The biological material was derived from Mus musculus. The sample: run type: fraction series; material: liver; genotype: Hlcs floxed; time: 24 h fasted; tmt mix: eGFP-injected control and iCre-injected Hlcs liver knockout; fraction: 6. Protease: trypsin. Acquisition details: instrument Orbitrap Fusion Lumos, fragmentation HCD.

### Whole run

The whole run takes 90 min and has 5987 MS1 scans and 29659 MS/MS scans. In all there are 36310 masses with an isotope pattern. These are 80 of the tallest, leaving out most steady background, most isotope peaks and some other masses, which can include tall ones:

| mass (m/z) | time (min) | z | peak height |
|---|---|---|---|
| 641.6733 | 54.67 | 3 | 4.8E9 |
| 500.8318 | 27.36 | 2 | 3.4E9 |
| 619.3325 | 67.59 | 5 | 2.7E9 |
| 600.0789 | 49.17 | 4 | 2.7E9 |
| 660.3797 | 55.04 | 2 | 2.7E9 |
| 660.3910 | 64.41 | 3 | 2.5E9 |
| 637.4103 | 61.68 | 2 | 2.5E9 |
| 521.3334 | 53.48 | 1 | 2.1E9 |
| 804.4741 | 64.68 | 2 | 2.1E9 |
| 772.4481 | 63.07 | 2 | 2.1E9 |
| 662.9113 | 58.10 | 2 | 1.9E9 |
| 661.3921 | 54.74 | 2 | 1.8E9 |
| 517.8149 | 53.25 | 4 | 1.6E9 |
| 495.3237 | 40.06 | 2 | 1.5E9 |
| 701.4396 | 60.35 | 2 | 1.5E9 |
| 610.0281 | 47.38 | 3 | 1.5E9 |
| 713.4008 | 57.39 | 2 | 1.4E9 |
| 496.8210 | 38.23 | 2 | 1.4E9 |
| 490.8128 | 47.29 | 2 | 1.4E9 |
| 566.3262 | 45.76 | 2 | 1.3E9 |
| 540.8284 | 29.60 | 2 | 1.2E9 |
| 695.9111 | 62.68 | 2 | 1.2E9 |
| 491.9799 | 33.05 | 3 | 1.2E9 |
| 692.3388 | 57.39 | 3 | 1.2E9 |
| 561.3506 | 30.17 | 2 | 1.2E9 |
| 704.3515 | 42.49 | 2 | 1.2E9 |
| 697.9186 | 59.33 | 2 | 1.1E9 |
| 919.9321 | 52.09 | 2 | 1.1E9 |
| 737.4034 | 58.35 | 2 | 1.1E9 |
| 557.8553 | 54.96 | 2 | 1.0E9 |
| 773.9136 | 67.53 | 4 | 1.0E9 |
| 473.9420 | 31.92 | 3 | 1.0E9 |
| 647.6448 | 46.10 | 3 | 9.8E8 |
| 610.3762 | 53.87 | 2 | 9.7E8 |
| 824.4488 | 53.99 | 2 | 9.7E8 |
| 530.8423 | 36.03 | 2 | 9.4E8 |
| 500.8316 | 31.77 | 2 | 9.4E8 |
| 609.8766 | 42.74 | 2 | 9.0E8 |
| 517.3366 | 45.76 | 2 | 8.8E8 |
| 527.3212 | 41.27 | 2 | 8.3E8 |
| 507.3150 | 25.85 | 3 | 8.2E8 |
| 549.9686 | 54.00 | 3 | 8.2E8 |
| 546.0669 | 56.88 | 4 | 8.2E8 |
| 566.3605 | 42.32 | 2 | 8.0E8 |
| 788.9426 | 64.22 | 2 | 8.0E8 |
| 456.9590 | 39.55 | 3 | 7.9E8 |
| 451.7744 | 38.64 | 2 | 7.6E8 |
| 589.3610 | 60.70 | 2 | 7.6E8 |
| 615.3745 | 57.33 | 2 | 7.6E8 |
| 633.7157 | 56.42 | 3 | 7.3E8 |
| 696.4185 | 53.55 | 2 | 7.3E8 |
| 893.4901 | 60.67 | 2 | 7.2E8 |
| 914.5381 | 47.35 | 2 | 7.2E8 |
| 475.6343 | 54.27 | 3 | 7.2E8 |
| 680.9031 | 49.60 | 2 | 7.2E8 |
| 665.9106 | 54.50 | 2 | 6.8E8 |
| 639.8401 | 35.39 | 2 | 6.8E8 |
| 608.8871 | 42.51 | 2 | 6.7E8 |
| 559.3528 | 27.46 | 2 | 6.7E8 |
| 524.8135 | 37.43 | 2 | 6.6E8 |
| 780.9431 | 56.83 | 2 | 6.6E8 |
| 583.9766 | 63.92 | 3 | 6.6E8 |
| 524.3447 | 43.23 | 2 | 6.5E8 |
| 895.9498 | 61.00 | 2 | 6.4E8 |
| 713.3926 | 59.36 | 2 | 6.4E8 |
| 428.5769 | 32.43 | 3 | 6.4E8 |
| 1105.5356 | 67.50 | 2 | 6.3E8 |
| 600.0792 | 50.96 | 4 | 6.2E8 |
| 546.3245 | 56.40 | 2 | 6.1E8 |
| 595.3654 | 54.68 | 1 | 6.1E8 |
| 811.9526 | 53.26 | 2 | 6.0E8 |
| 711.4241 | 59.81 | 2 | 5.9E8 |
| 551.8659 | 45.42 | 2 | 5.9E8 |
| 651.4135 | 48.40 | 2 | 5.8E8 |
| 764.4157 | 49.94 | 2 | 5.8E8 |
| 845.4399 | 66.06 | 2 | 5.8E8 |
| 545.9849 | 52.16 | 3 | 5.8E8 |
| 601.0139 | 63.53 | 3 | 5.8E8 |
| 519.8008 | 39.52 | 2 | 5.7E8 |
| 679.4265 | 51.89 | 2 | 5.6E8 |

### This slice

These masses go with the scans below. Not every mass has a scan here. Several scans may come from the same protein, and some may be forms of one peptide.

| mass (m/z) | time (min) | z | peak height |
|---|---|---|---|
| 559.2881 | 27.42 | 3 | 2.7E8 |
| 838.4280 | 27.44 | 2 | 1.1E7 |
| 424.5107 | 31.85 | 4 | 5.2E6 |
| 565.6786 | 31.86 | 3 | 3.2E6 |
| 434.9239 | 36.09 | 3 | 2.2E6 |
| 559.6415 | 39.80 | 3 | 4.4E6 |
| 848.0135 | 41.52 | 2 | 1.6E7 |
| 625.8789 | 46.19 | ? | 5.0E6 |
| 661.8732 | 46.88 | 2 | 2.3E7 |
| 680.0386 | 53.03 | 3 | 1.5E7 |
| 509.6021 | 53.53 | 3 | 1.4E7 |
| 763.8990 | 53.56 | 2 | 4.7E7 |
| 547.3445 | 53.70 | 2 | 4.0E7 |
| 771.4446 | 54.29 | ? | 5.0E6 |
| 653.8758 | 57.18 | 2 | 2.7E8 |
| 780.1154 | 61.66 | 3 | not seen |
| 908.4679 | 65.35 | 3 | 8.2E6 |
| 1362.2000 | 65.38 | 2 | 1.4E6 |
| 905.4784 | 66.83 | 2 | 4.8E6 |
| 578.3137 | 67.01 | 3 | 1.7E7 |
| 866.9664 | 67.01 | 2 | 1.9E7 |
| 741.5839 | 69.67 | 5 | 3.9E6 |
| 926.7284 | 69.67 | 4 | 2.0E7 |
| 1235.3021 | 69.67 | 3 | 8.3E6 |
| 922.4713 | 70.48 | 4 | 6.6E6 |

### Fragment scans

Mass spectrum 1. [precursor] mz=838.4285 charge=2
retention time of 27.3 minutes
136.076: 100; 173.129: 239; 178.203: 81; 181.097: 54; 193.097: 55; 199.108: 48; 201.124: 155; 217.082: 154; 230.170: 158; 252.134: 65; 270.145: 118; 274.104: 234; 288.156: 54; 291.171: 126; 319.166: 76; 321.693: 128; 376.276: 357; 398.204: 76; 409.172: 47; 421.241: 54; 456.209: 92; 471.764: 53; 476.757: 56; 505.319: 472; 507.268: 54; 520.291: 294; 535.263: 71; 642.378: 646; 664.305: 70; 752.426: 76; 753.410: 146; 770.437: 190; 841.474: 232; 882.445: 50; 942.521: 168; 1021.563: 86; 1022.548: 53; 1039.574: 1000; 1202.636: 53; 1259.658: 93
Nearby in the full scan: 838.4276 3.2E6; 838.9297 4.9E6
Labelled peaks:
* 376.276 = y1 +K[+229.1629]
* 505.319 = y2 +E
* 642.378 = y3 +H
* 770.437 = y4 +Q
* 841.474 = y5 +A
* 942.521 = y6 +T
* 471.764 = y6^2+
* 1039.574 = y7 +P
* 520.291 = y7^2+
* 1202.636 = y8 +Y
* 1259.658 = y9 +G
* 201.124 = b2 +SL
* 288.156 = b3 +S
* 752.426 = y4-H2O
* 753.410 = y4-NH3
* 1021.563 = y7-H2O
* 1022.548 = y7-NH3
* 270.145 = b3-H2O
* 456.209 = b5-H2O
* 173.129 = a2
* 181.097 = internal PT-H2O
* 199.108 = internal PT
* 217.082 = internal SE
* 274.104 = internal SEG
* 398.204 = internal PTAQ
* 535.263 = internal PTAQH
* 664.305 = internal PTAQHE
* 136.076 = immonium Y
* 230.170 = cleaved tag
Peptide call: SLSEGYPTAQHEK[+229.1629] (0.99)

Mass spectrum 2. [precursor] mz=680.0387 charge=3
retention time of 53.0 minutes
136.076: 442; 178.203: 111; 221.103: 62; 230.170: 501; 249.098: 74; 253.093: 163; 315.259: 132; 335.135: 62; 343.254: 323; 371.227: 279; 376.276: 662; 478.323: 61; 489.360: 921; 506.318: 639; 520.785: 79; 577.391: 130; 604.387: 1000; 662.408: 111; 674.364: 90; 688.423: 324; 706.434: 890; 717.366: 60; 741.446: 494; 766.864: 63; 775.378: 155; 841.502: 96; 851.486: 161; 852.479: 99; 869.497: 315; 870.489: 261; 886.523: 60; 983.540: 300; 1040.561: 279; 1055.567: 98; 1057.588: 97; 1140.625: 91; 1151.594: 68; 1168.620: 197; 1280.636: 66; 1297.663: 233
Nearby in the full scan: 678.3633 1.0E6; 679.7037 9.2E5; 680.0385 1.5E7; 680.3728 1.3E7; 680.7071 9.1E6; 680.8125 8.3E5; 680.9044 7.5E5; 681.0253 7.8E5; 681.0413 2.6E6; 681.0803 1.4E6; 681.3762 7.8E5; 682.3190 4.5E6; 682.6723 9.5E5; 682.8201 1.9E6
Labelled peaks:
* 376.276 = y1 +K[+229.1629]
* 489.360 = y2 +I
* 604.387 = y3 +D
* 741.446 = y4 +H
* 371.227 = y4^2+
* 870.489 = y5 +E
* 1055.567 = y7 +GQ
* 717.366 = y10^2+ +TYN
* 343.254 = b1 +[+229.1629]-L
* 506.318 = b2 +Y
* 706.434 = b4 +VT
* 869.497 = b5 +Y
* 983.540 = b6 +N
* 1040.561 = b7 +G
* 1168.620 = b8 +Q
* 1297.663 = b9 +E
* 775.378 = b11^2+ +HD
* 852.479 = y5-H2O
* 688.423 = b4-H2O
* 851.486 = b5-H2O
* 1151.594 = b8-NH3
* 1280.636 = b9-NH3
* 766.864 = b11-NH3^2+
* 315.259 = a1
* 478.323 = a2
* 577.391 = a3
* 841.502 = a5
* 1140.625 = a8
* 674.364 = p-NH3^3+
* 253.093 = internal HD
* 335.135 = internal YNG
* 136.076 = immonium Y
* 230.170 = cleaved tag
Peptide call: [+229.1629]-LYVTYNGQEHDIK[+229.1629] (0.99)

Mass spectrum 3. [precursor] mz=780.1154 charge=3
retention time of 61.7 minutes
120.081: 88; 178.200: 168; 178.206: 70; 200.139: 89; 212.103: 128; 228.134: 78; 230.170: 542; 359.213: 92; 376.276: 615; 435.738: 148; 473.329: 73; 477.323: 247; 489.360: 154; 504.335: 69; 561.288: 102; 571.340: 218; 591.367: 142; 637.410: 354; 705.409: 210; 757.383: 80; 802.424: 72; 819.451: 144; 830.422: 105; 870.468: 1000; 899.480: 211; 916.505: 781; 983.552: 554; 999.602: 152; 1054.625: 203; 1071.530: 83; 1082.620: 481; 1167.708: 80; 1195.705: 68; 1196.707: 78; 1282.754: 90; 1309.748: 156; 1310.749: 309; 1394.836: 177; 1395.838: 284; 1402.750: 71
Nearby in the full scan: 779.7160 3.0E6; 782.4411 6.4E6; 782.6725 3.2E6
Labelled peaks:
* 376.276 = y1 +K[+229.1629]
* 477.323 = y2 +T
* 591.367 = y3 +N
* 705.409 = y4 +N
* 819.451 = y5 +N
* 916.505 = y6 +P
* 870.468 = b8
* 435.738 = b8^2+
* 983.552 = b9 +L
* 1082.620 = b10 +V
* 1195.705 = b11 +I
* 1309.748 = b12 +N
* 802.424 = y5-NH3
* 899.480 = y6-NH3
* 1054.625 = a10
* 1167.708 = a11
* 200.139 = internal IN-CO
* 212.103 = internal PN
* 228.134 = internal IN
* 230.170 = cleaved tag
* 1196.707 = b11 13C
Peptide call: LIRDGSIDLVINLPNNNTK[+229.1629] (0.99)

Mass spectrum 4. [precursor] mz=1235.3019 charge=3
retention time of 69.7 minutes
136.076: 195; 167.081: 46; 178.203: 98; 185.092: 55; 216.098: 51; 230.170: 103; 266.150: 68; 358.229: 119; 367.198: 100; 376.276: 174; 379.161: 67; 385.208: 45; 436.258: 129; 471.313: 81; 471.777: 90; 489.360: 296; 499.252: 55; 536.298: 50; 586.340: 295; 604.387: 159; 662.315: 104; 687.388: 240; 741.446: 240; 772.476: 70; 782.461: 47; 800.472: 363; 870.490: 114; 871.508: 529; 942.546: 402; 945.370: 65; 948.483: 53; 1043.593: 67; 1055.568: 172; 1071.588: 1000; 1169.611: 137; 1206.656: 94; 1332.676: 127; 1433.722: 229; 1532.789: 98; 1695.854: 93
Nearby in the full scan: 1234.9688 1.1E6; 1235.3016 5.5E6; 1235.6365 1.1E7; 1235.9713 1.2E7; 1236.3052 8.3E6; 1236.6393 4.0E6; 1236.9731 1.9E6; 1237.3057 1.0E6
Compared with scan 2, this peptide measures about 1665.79 Da heavier. Shared peaks include scan 2's y1, y2, y3, y4, y5 and y7.
Labelled peaks:
* 376.276 = y1 +K[+229.1629]
* 489.360 = y2 +I
* 604.387 = y3 +D
* 741.446 = y4 +H
* 870.490 = y5 +E
* 1055.568 = y7 +GQ
* 1169.611 = y8 +N
* 1332.676 = y9 +Y
* 1433.722 = y10 +T
* 1532.789 = y11 +V
* 1695.854 = y12 +Y
* 358.229 = b1 +[+229.1629]-Q
* 471.313 = b2 +I
* 586.340 = b3 +D
* 687.388 = b4 +T
* 800.472 = b5 +L
* 871.508 = b6 +A
* 942.546 = b7 +A
* 1071.588 = b8 +E
* 782.461 = b5-H2O
* 772.476 = a5
* 1043.593 = a8
* 167.081 = internal PS-H2O
* 185.092 = internal PS
* 216.098 = internal TN
* 379.161 = internal TNY
* 385.208 = internal LAAE
* 499.252 = internal PSVTN
* 662.315 = internal PSVTNY
* 136.076 = immonium Y
* 230.170 = cleaved tag
Peptide call: [+229.1629]-QIDTLAAEYPSVTNYLYVTYNGQEHDIK[+229.1629] (0.99)

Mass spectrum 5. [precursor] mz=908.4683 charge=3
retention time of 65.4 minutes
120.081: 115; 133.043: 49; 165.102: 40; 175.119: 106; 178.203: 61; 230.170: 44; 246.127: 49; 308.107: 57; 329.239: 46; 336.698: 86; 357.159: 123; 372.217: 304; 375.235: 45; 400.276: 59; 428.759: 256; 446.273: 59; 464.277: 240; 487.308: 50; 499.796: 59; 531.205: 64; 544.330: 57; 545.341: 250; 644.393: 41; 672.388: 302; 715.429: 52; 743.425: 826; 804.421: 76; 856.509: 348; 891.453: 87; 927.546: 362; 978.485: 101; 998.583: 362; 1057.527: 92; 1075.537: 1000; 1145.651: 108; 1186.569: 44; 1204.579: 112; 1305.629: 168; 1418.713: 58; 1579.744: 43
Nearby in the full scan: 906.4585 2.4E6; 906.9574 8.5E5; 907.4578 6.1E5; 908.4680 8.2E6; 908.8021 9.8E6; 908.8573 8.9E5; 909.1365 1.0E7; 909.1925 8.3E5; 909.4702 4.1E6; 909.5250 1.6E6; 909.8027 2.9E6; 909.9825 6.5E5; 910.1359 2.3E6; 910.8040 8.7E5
Labelled peaks:
* 175.119 = y1 +R
* 375.235 = y3 +SI
* 446.273 = y4 +A
* 545.341 = y5 +V
* 804.421 = y8 +GSD
* 891.453 = y9 +S
* 978.485 = y10 +S
* 1075.537 = y11 +P
* 1204.579 = y12 +E
* 1305.629 = y13 +T
* 1418.713 = y14 +L
* 329.239 = b1 +[+229.1629]-V
* 400.276 = b2 +A
* 487.308 = b3 +S
* 544.330 = b4 +G
* 672.388 = b5 +Q
* 743.425 = b6 +A
* 856.509 = b7 +L
* 927.546 = b8 +A
* 998.583 = b9 +A
* 1145.651 = b10 +F
* 1057.527 = y11-H2O
* 1186.569 = y12-H2O
* 644.393 = a5
* 715.429 = a6
* 308.107 = internal FC[+57.0215]
* 531.205 = internal PSSGSD
* 120.081 = immonium F
* 133.043 = immonium C(cam)
* 230.170 = cleaved tag
Peptide call: [+229.1629]-VASGQALAAFC[+57.0215]LTEPSSGSDVASIR (0.99)

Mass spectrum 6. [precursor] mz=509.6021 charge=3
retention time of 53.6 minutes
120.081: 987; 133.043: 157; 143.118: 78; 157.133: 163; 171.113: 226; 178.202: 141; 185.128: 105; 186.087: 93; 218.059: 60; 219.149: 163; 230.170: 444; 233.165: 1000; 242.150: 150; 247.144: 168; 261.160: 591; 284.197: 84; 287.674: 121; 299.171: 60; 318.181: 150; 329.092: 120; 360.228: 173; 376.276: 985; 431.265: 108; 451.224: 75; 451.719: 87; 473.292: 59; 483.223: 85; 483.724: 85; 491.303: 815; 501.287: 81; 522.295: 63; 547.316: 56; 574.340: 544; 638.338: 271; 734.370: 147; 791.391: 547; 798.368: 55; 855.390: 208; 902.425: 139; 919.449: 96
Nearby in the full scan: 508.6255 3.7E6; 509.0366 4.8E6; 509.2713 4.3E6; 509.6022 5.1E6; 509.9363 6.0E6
Labelled peaks:
* 376.276 = y1 +K[+229.1629]
* 491.303 = y2 +D
* 638.338 = y3 +M[+15.9949]
* 798.368 = y4 +C[+57.0215]
* 855.390 = y5 +G
* 261.160 = b2 +LF
* 360.228 = b3 +V
* 431.265 = b4 +A
* 473.292 = y2-H2O
* 574.340 = y3-CH4SO
* 734.370 = y4-CH4SO
* 791.391 = y5-CH4SO
* 919.449 = y6-CH4SO
* 483.223 = y6-H2O^2+
* 233.165 = a2
* 143.118 = internal VA-CO
* 157.133 = internal AL-CO
* 171.113 = internal VA
* 185.128 = internal AL
* 186.087 = internal QG
* 218.059 = internal GC[+57.0215]
* 219.149 = internal FV-CO
* 242.150 = internal LQ
* 247.144 = internal FV
* 284.197 = internal VAL
* 299.171 = internal LQG
* 318.181 = internal FVA
* 120.081 = immonium F
* 133.043 = immonium C(cam)
* 230.170 = cleaved tag
* 483.724 = y6-H2O^2+ 13C
Peptide call: LFVALQGC[+57.0215]M[+15.9949]DK[+229.1629] (0.99)

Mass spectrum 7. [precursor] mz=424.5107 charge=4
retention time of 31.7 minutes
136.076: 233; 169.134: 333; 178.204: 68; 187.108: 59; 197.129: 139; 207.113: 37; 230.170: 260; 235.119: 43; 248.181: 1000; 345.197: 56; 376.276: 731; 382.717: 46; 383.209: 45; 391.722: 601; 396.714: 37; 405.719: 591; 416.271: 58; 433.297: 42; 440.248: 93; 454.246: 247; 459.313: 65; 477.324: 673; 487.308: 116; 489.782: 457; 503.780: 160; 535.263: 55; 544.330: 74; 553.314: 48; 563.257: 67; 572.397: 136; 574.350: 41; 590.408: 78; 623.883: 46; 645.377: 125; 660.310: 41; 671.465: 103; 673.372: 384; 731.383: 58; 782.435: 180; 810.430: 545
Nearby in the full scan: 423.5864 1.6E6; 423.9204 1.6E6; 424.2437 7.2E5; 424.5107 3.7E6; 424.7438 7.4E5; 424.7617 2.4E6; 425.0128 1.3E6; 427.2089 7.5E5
Labelled peaks:
* 376.276 = y1 +K[+229.1629]
* 477.324 = y2 +T
* 590.408 = y3 +L
* 416.271 = b2 +[+229.1629]-VS
* 544.330 = b3 +Q
* 673.372 = b4 +E
* 810.430 = b5 +H
* 405.719 = b5^2+
* 454.246 = b6^2+ +P
* 503.780 = b7^2+ +V
* 553.314 = b8^2+ +V
* 459.313 = y2-H2O
* 572.397 = y3-H2O
* 671.465 = y4-H2O
* 396.714 = b5-H2O^2+
* 645.377 = a4
* 782.435 = a5
* 169.134 = internal PV-CO
* 197.129 = internal PV
* 235.119 = internal HP
* 230.170 = cleaved tag
Peptide call: [+229.1629]-VSQEHPVVLTK[+229.1629] (0.99)

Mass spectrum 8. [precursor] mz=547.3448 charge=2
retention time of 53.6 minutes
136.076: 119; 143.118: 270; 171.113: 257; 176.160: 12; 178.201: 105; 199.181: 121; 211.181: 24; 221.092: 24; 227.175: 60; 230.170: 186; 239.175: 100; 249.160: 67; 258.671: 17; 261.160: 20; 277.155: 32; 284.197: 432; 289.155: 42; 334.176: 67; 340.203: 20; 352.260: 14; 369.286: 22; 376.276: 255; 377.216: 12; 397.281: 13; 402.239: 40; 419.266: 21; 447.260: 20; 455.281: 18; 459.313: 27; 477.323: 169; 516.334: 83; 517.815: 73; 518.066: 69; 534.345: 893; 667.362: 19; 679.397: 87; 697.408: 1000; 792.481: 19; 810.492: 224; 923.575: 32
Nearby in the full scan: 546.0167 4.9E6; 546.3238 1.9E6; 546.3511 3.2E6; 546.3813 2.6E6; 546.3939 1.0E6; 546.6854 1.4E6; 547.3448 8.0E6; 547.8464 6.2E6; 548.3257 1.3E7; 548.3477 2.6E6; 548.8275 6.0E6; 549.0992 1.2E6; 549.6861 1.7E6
Labelled peaks:
* 376.276 = y1 +K[+229.1629]
* 477.323 = y2 +T
* 534.345 = y3 +G
* 697.408 = y4 +Y
* 810.492 = y5 +L
* 923.575 = y6 +L
* 171.113 = b2 +GI
* 284.197 = b3 +L
* 397.281 = b4 +L
* 459.313 = y2-H2O
* 516.334 = y3-H2O
* 679.397 = y4-H2O
* 340.203 = y4-H2O^2+
* 792.481 = y5-H2O
* 143.118 = a2
* 369.286 = a4
* 199.181 = internal IL-CO
* 221.092 = internal YG
* 227.175 = internal IL
* 249.160 = internal LY-CO
* 277.155 = internal LY
* 334.176 = internal LYG
* 447.260 = internal LLYG
* 136.076 = immonium Y
* 230.170 = cleaved tag
Peptide call: GILLYGTK[+229.1629] (0.99)

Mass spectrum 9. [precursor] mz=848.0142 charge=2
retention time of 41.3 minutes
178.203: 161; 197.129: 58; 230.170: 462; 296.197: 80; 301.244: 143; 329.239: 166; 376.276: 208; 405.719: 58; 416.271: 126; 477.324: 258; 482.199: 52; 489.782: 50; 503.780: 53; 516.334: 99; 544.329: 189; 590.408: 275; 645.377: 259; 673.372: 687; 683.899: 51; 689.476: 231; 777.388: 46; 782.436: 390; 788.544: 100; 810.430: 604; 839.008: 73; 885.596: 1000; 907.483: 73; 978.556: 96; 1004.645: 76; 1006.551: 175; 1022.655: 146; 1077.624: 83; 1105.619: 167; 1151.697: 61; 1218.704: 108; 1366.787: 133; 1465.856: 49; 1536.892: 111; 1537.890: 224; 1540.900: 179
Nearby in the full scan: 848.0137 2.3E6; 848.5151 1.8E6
The same neutral mass as scan 7, in a different charge state, but 10 min later. Recurring here: that scan's b3, b4, b5, b5^2+, b7^2+, y1, y2 and y3.
Labelled peaks:
* 376.276 = y1 +K[+229.1629]
* 477.324 = y2 +T
* 590.408 = y3 +L
* 689.476 = y4 +V
* 788.544 = y5 +V
* 885.596 = y6 +P
* 1022.655 = y7 +H
* 1151.697 = y8 +E
* 1366.787 = y10 +SQ
* 683.899 = y10^2+
* 329.239 = b1 +[+229.1629]-V
* 416.271 = b2 +S
* 544.329 = b3 +Q
* 673.372 = b4 +E
* 810.430 = b5 +H
* 405.719 = b5^2+
* 907.483 = b6 +P
* 1006.551 = b7 +V
* 503.780 = b7^2+
* 1105.619 = b8 +V
* 1218.704 = b9 +L
* 1004.645 = y7-H2O
* 301.244 = a1
* 516.334 = a3
* 645.377 = a4
* 782.436 = a5
* 978.556 = a7
* 1077.624 = a8
* 839.008 = p-H2O^2+
* 197.129 = internal PV
* 296.197 = internal PVV
* 482.199 = internal SQEH
* 230.170 = cleaved tag
Peptide call: [+229.1629]-VSQEHPVVLTK[+229.1629] (0.99)

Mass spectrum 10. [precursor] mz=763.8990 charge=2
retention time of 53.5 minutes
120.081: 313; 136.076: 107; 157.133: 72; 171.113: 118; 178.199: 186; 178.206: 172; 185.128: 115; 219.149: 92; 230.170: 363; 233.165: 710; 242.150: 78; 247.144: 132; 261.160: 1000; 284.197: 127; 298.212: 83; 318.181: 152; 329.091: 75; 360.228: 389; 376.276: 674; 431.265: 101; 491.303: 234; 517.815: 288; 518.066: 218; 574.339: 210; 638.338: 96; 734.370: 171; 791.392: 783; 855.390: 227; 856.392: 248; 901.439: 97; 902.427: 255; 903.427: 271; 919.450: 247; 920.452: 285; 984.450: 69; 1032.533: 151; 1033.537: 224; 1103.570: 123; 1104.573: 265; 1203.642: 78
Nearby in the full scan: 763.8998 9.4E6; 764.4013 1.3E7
Same neutral mass as scan 6, at another charge and at about the same time. Recurring here: scan 6's b2, b3, b4, y1, y2, y3 and y5.
Labelled peaks:
* 376.276 = y1 +K[+229.1629]
* 491.303 = y2 +D
* 638.338 = y3 +M[+15.9949]
* 855.390 = y5 +GC[+57.0215]
* 261.160 = b2 +LF
* 360.228 = b3 +V
* 431.265 = b4 +A
* 574.339 = y3-CH4SO
* 734.370 = y4-CH4SO
* 791.392 = y5-CH4SO
* 919.450 = y6-CH4SO
* 1032.533 = y7-CH4SO
* 1103.570 = y8-CH4SO
* 233.165 = a2
* 284.197 = internal VAL
* 318.181 = internal FVA
* 120.081 = immonium F
* 230.170 = cleaved tag
* 856.392 = y5 13C
* 920.452 = y6-CH4SO 13C
Peptide call: LFVALQGC[+57.0215]M[+15.9949]DK[+229.1629] (0.99)

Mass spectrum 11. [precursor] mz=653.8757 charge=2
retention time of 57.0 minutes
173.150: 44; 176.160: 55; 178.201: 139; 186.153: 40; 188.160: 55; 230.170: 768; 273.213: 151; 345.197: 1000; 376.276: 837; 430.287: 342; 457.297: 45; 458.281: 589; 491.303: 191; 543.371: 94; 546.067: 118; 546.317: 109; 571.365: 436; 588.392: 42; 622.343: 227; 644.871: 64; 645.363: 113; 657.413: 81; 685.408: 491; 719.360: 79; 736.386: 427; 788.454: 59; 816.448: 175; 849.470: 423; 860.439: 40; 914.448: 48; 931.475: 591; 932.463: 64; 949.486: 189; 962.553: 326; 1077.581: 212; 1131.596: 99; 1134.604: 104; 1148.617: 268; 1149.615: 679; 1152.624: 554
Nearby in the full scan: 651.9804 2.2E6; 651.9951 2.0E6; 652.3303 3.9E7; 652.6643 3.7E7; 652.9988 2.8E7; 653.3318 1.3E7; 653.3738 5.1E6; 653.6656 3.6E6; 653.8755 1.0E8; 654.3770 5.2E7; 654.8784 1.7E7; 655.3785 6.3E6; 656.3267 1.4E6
Labelled peaks:
* 376.276 = y1 +K[+229.1629]
* 491.303 = y2 +D
* 622.343 = y3 +M
* 736.386 = y4 +N
* 849.470 = y5 +L
* 962.553 = y6 +I
* 345.197 = b1 +[+229.1629]-D
* 458.281 = b2 +I
* 571.365 = b3 +L
* 685.408 = b4 +N
* 816.448 = b5 +M
* 931.475 = b6 +D
* 719.360 = y4-NH3
* 914.448 = b6-NH3
* 430.287 = a2
* 543.371 = a3
* 657.413 = a4
* 788.454 = a5
* 644.871 = p-H2O^2+
* 645.363 = p-NH3^2+
* 230.170 = cleaved tag
Peptide call: [+229.1629]-DILNMDK[+229.1629] (0.99)

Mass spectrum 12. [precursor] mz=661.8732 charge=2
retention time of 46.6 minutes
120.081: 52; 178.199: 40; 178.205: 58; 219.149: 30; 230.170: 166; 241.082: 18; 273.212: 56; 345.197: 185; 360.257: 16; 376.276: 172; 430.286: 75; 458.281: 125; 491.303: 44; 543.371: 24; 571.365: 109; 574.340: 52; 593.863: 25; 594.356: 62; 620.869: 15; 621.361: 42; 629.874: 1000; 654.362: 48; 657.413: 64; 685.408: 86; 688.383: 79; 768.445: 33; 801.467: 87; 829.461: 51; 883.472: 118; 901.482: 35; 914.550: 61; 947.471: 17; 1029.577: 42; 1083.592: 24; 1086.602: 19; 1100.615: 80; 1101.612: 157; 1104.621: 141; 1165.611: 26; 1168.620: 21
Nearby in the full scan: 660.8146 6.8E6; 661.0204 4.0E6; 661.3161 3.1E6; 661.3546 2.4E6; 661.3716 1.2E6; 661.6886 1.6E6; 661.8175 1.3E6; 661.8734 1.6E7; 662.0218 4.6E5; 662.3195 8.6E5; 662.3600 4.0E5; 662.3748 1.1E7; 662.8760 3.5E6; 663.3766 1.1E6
Compared with scan 11, this peptide measures about 15.99 Da heavier. The peaks in common include that scan's b1, b2, b3, b4, y1 and y2. Moved by the same mass: scan 11's b6 to 947.471.
Labelled peaks:
* 376.276 = y1 +K[+229.1629]
* 491.303 = y2 +D
* 345.197 = b1 +[+229.1629]-D
* 458.281 = b2 +I
* 571.365 = b3 +L
* 685.408 = b4 +N
* 947.471 = b6 +M[+15.9949]D
* 574.340 = y3-CH4SO
* 688.383 = y4-CH4SO
* 801.467 = y5-CH4SO
* 914.550 = y6-CH4SO
* 768.445 = b5-CH4SO
* 883.472 = b6-CH4SO
* 430.286 = a2
* 543.371 = a3
* 657.413 = a4
* 629.874 = p-CH4SO^2+
* 230.170 = cleaved tag
Peptide call: [+229.1629]-DILNM[+15.9949]DK[+229.1629] (0.99)

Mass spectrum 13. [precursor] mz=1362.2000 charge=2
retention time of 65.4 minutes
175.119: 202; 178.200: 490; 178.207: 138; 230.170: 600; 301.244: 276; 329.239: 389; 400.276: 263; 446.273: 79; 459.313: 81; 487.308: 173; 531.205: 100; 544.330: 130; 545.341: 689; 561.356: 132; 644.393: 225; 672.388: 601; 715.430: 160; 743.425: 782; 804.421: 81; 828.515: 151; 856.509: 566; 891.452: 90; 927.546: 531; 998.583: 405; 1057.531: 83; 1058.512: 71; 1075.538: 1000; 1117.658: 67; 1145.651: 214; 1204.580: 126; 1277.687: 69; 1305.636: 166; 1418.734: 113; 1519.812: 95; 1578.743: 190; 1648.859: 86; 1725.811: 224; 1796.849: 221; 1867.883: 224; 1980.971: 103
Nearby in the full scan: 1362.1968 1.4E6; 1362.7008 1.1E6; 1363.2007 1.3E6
The same neutral mass as scan 5, at another charge and at about the same time. The peaks in common include scan 5's y1, y4, y5, y8, y9, y11, y12 and y13.
Labelled peaks:
* 175.119 = y1 +R
* 446.273 = y4 +ASI
* 545.341 = y5 +V
* 804.421 = y8 +GSD
* 891.452 = y9 +S
* 1075.538 = y11 +PS
* 1204.580 = y12 +E
* 1305.636 = y13 +T
* 1578.743 = y15 +C[+57.0215]L
* 1725.811 = y16 +F
* 1796.849 = y17 +A
* 1867.883 = y18 +A
* 1980.971 = y19 +L
* 329.239 = b1 +[+229.1629]-V
* 400.276 = b2 +A
* 487.308 = b3 +S
* 544.330 = b4 +G
* 672.388 = b5 +Q
* 743.425 = b6 +A
* 856.509 = b7 +L
* 927.546 = b8 +A
* 998.583 = b9 +A
* 1145.651 = b10 +F
* 1519.812 = b13 +C[+57.0215]LT
* 1648.859 = b14 +E
* 1057.531 = y11-H2O
* 1058.512 = y11-NH3
* 301.244 = a1
* 459.313 = a3
* 644.393 = a5
* 715.430 = a6
* 828.515 = a7
* 1117.658 = a10
* 531.205 = internal PSSGSD
* 230.170 = cleaved tag
Peptide call: [+229.1629]-VASGQALAAFC[+57.0215]LTEPSSGSDVASIR (0.99)

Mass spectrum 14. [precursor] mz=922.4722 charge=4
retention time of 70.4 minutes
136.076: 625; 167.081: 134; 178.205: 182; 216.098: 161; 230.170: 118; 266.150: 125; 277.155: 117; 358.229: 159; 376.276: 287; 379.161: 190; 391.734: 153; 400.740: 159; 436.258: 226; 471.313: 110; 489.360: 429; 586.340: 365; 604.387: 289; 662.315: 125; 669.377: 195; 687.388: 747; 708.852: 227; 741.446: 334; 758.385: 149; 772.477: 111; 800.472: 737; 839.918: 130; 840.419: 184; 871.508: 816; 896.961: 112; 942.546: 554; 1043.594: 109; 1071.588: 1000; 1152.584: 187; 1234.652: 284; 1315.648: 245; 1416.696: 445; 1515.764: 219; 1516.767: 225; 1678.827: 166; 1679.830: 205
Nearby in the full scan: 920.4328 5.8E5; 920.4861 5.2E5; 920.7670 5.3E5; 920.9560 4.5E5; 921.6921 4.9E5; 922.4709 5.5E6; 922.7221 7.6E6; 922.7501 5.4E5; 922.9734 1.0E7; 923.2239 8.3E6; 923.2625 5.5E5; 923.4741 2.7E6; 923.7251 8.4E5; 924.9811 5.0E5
Compared with scan 4, the neutral mass is about 17.02 Da lighter. The peaks in common include scan 4's b5, b6, b7, b8, y1, y2, y3 and y4. Moved by the same mass: scan 4's y8 to 1152.584, y9 to 1315.648, y10 to 1416.696, y11 to 1515.764, y12 to 1678.827.
Labelled peaks:
* 376.276 = y1 +K[+229.1629]
* 489.360 = y2 +I
* 604.387 = y3 +D
* 741.446 = y4 +H
* 1152.584 = y8
* 1315.648 = y9 +Y
* 1416.696 = y10 +T
* 708.852 = y10^2+
* 1515.764 = y11 +V
* 758.385 = y11^2+
* 1678.827 = y12 +Y
* 839.918 = y12^2+
* 358.229 = b1 +[+229.1629]-Q
* 471.313 = b2 +I
* 586.340 = b3 +D
* 687.388 = b4 +T
* 800.472 = b5 +L
* 871.508 = b6 +A
* 942.546 = b7 +A
* 1071.588 = b8 +E
* 1234.652 = b9 +Y
* 669.377 = b4-H2O
* 772.477 = a5
* 1043.594 = a8
* 216.098 = internal TN
* 277.155 = internal YL
* 379.161 = internal TNY
* 662.315 = internal PSVTNY
* 136.076 = immonium Y
* 230.170 = cleaved tag
* 840.419 = y12^2+ 13C
* 1516.767 = y11 13C
* 1679.830 = y12 13C
Peptide call: [+229.1629]-QIDTLAAEYPSVTNYLYVTYN[-17.0265]GQEHDIK[+229.1629] (0.70)

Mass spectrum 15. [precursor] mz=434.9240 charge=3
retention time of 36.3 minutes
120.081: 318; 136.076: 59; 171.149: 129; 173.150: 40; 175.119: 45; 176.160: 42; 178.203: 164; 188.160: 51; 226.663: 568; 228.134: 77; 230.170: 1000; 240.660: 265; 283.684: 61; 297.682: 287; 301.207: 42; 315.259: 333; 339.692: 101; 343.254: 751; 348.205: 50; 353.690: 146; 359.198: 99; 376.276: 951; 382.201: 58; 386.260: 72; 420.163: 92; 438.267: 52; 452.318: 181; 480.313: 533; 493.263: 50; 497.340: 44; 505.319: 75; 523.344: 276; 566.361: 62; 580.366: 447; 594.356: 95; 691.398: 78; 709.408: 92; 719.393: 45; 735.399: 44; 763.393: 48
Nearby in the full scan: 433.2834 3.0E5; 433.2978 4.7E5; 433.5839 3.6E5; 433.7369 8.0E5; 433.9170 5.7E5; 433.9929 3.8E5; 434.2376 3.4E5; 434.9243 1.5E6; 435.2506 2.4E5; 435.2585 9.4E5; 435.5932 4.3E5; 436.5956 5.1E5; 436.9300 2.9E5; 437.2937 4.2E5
Labelled peaks:
* 376.276 = y1 +K[+229.1629]
* 523.344 = y2 +F
* 580.366 = y3 +G
* 709.408 = y4 +E
* 343.254 = b1 +[+229.1629]-L
* 480.313 = b2 +H
* 240.660 = b2^2+
* 594.356 = b3 +N
* 297.682 = b3^2+
* 691.398 = y4-H2O
* 353.690 = b4-NH3^2+
* 763.393 = b5-NH3
* 382.201 = b5-NH3^2+
* 315.259 = a1
* 452.318 = a2
* 566.361 = a3
* 120.081 = immonium F
* 230.170 = cleaved tag
Peptide call: [+229.1629]-LHNEGFK[+229.1629] (0.99)

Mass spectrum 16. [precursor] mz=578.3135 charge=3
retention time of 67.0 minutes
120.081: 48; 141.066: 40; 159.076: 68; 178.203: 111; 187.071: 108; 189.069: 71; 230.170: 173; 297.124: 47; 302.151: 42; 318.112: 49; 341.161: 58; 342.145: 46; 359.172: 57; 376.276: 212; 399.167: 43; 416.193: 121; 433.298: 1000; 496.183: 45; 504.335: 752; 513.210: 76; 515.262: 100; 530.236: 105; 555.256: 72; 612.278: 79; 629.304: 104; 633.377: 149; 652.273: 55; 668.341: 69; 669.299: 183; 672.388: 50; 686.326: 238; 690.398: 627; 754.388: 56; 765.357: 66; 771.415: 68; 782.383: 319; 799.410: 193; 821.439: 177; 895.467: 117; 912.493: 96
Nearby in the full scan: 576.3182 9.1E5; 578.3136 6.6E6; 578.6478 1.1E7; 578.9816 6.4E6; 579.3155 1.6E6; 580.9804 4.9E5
Labelled peaks:
* 376.276 = y1 +K[+229.1629]
* 433.298 = y2 +G
* 504.335 = y3 +A
* 633.377 = y4 +E
* 690.398 = y5 +G
* 821.439 = y6 +M
* 359.172 = b3 +NPF
* 416.193 = b4 +G
* 530.236 = b5 +N
* 629.304 = b6 +V
* 686.326 = b7 +G
* 799.410 = b8 +L
* 912.493 = b9 +L
* 672.388 = y5-H2O
* 341.161 = b3-H2O
* 342.145 = b3-NH3
* 399.167 = b4-NH3
* 513.210 = b5-NH3
* 612.278 = b6-NH3
* 669.299 = b7-NH3
* 782.383 = b8-NH3
* 895.467 = b9-NH3
* 771.415 = a8
* 159.076 = internal GE-CO
* 187.071 = internal GE
* 189.069 = internal MG
* 302.151 = internal PFG
* 318.112 = internal MGE
* 515.262 = internal PFGNV
* 120.081 = immonium F
* 230.170 = cleaved tag
Peptide call: NPFGNVGLLMGEAGK[+229.1629] (0.99)

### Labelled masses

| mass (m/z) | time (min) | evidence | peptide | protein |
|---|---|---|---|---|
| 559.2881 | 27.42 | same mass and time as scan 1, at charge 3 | SLSEGYPTAQHEK[+229.1629] | Acadvl |
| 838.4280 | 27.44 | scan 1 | SLSEGYPTAQHEK[+229.1629] | Acadvl |
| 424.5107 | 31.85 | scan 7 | [+229.1629]-VSQEHPVVLTK[+229.1629] | Cps1 |
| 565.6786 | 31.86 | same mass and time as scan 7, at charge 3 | [+229.1629]-VSQEHPVVLTK[+229.1629] | Cps1 |
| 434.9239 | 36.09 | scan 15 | [+229.1629]-LHNEGFK[+229.1629] | Cps1 |
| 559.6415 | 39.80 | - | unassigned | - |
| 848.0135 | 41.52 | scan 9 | [+229.1629]-VSQEHPVVLTK[+229.1629] | Cps1 |
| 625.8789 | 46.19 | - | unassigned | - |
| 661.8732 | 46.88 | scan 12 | [+229.1629]-DILNM[+15.9949]DK[+229.1629] | Cps1 |
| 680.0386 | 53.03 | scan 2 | [+229.1629]-LYVTYNGQEHDIK[+229.1629] | Cps1 |
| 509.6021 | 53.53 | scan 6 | LFVALQGC[+57.0215]M[+15.9949]DK[+229.1629] | Acadvl |
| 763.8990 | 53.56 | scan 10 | LFVALQGC[+57.0215]M[+15.9949]DK[+229.1629] | Acadvl |
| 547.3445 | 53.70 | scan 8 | GILLYGTK[+229.1629] | Acadvl |
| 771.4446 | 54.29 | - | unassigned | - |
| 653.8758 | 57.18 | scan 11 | [+229.1629]-DILNMDK[+229.1629] | Cps1 |
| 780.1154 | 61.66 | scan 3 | LIRDGSIDLVINLPNNNTK[+229.1629] | Cps1 |
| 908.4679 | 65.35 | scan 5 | [+229.1629]-VASGQALAAFC[+57.0215]LTEPSSGSDVASIR | Acadvl |
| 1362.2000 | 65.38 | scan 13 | [+229.1629]-VASGQALAAFC[+57.0215]LTEPSSGSDVASIR | Acadvl |
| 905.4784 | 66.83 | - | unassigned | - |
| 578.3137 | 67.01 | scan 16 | NPFGNVGLLMGEAGK[+229.1629] | Acadvl |
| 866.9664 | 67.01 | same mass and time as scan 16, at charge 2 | NPFGNVGLLMGEAGK[+229.1629] | Acadvl |
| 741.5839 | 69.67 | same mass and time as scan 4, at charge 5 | [+229.1629]-QIDTLAAEYPSVTNYLYVTYNGQEHDIK[+229.1629] | Cps1 |
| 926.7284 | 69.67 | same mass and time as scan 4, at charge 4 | [+229.1629]-QIDTLAAEYPSVTNYLYVTYNGQEHDIK[+229.1629] | Cps1 |
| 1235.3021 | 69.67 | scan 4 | [+229.1629]-QIDTLAAEYPSVTNYLYVTYNGQEHDIK[+229.1629] | Cps1 |
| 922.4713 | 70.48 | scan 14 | [+229.1629]-QIDTLAAEYPSVTNYLYVTYN[-17.0265]GQEHDIK[+229.1629] (uncertain) | Cps1, if the peptide is right |

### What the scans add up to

- Scans 1, 5, 6, 8, 10, 13 and 16: 5 peptides of Very long-chain specific acyl-CoA dehydrogenase, mitochondrial (Acadvl, P50544). These scans cover residues 189-196, 206-230, 471-481, 494-508 and 589-601 of its 656 residues.
- Scans 2, 3, 4, 7, 9, 11, 12 and 15: 6 peptides of Carbamoyl-phosphate synthase [ammonia], mitochondrial (Cps1, Q8C196). These scans cover residues 883-889, 943-970, 1158-1168, 1381-1387 and 1426-1444 of its 1500 residues. Scan 14 may belong here too.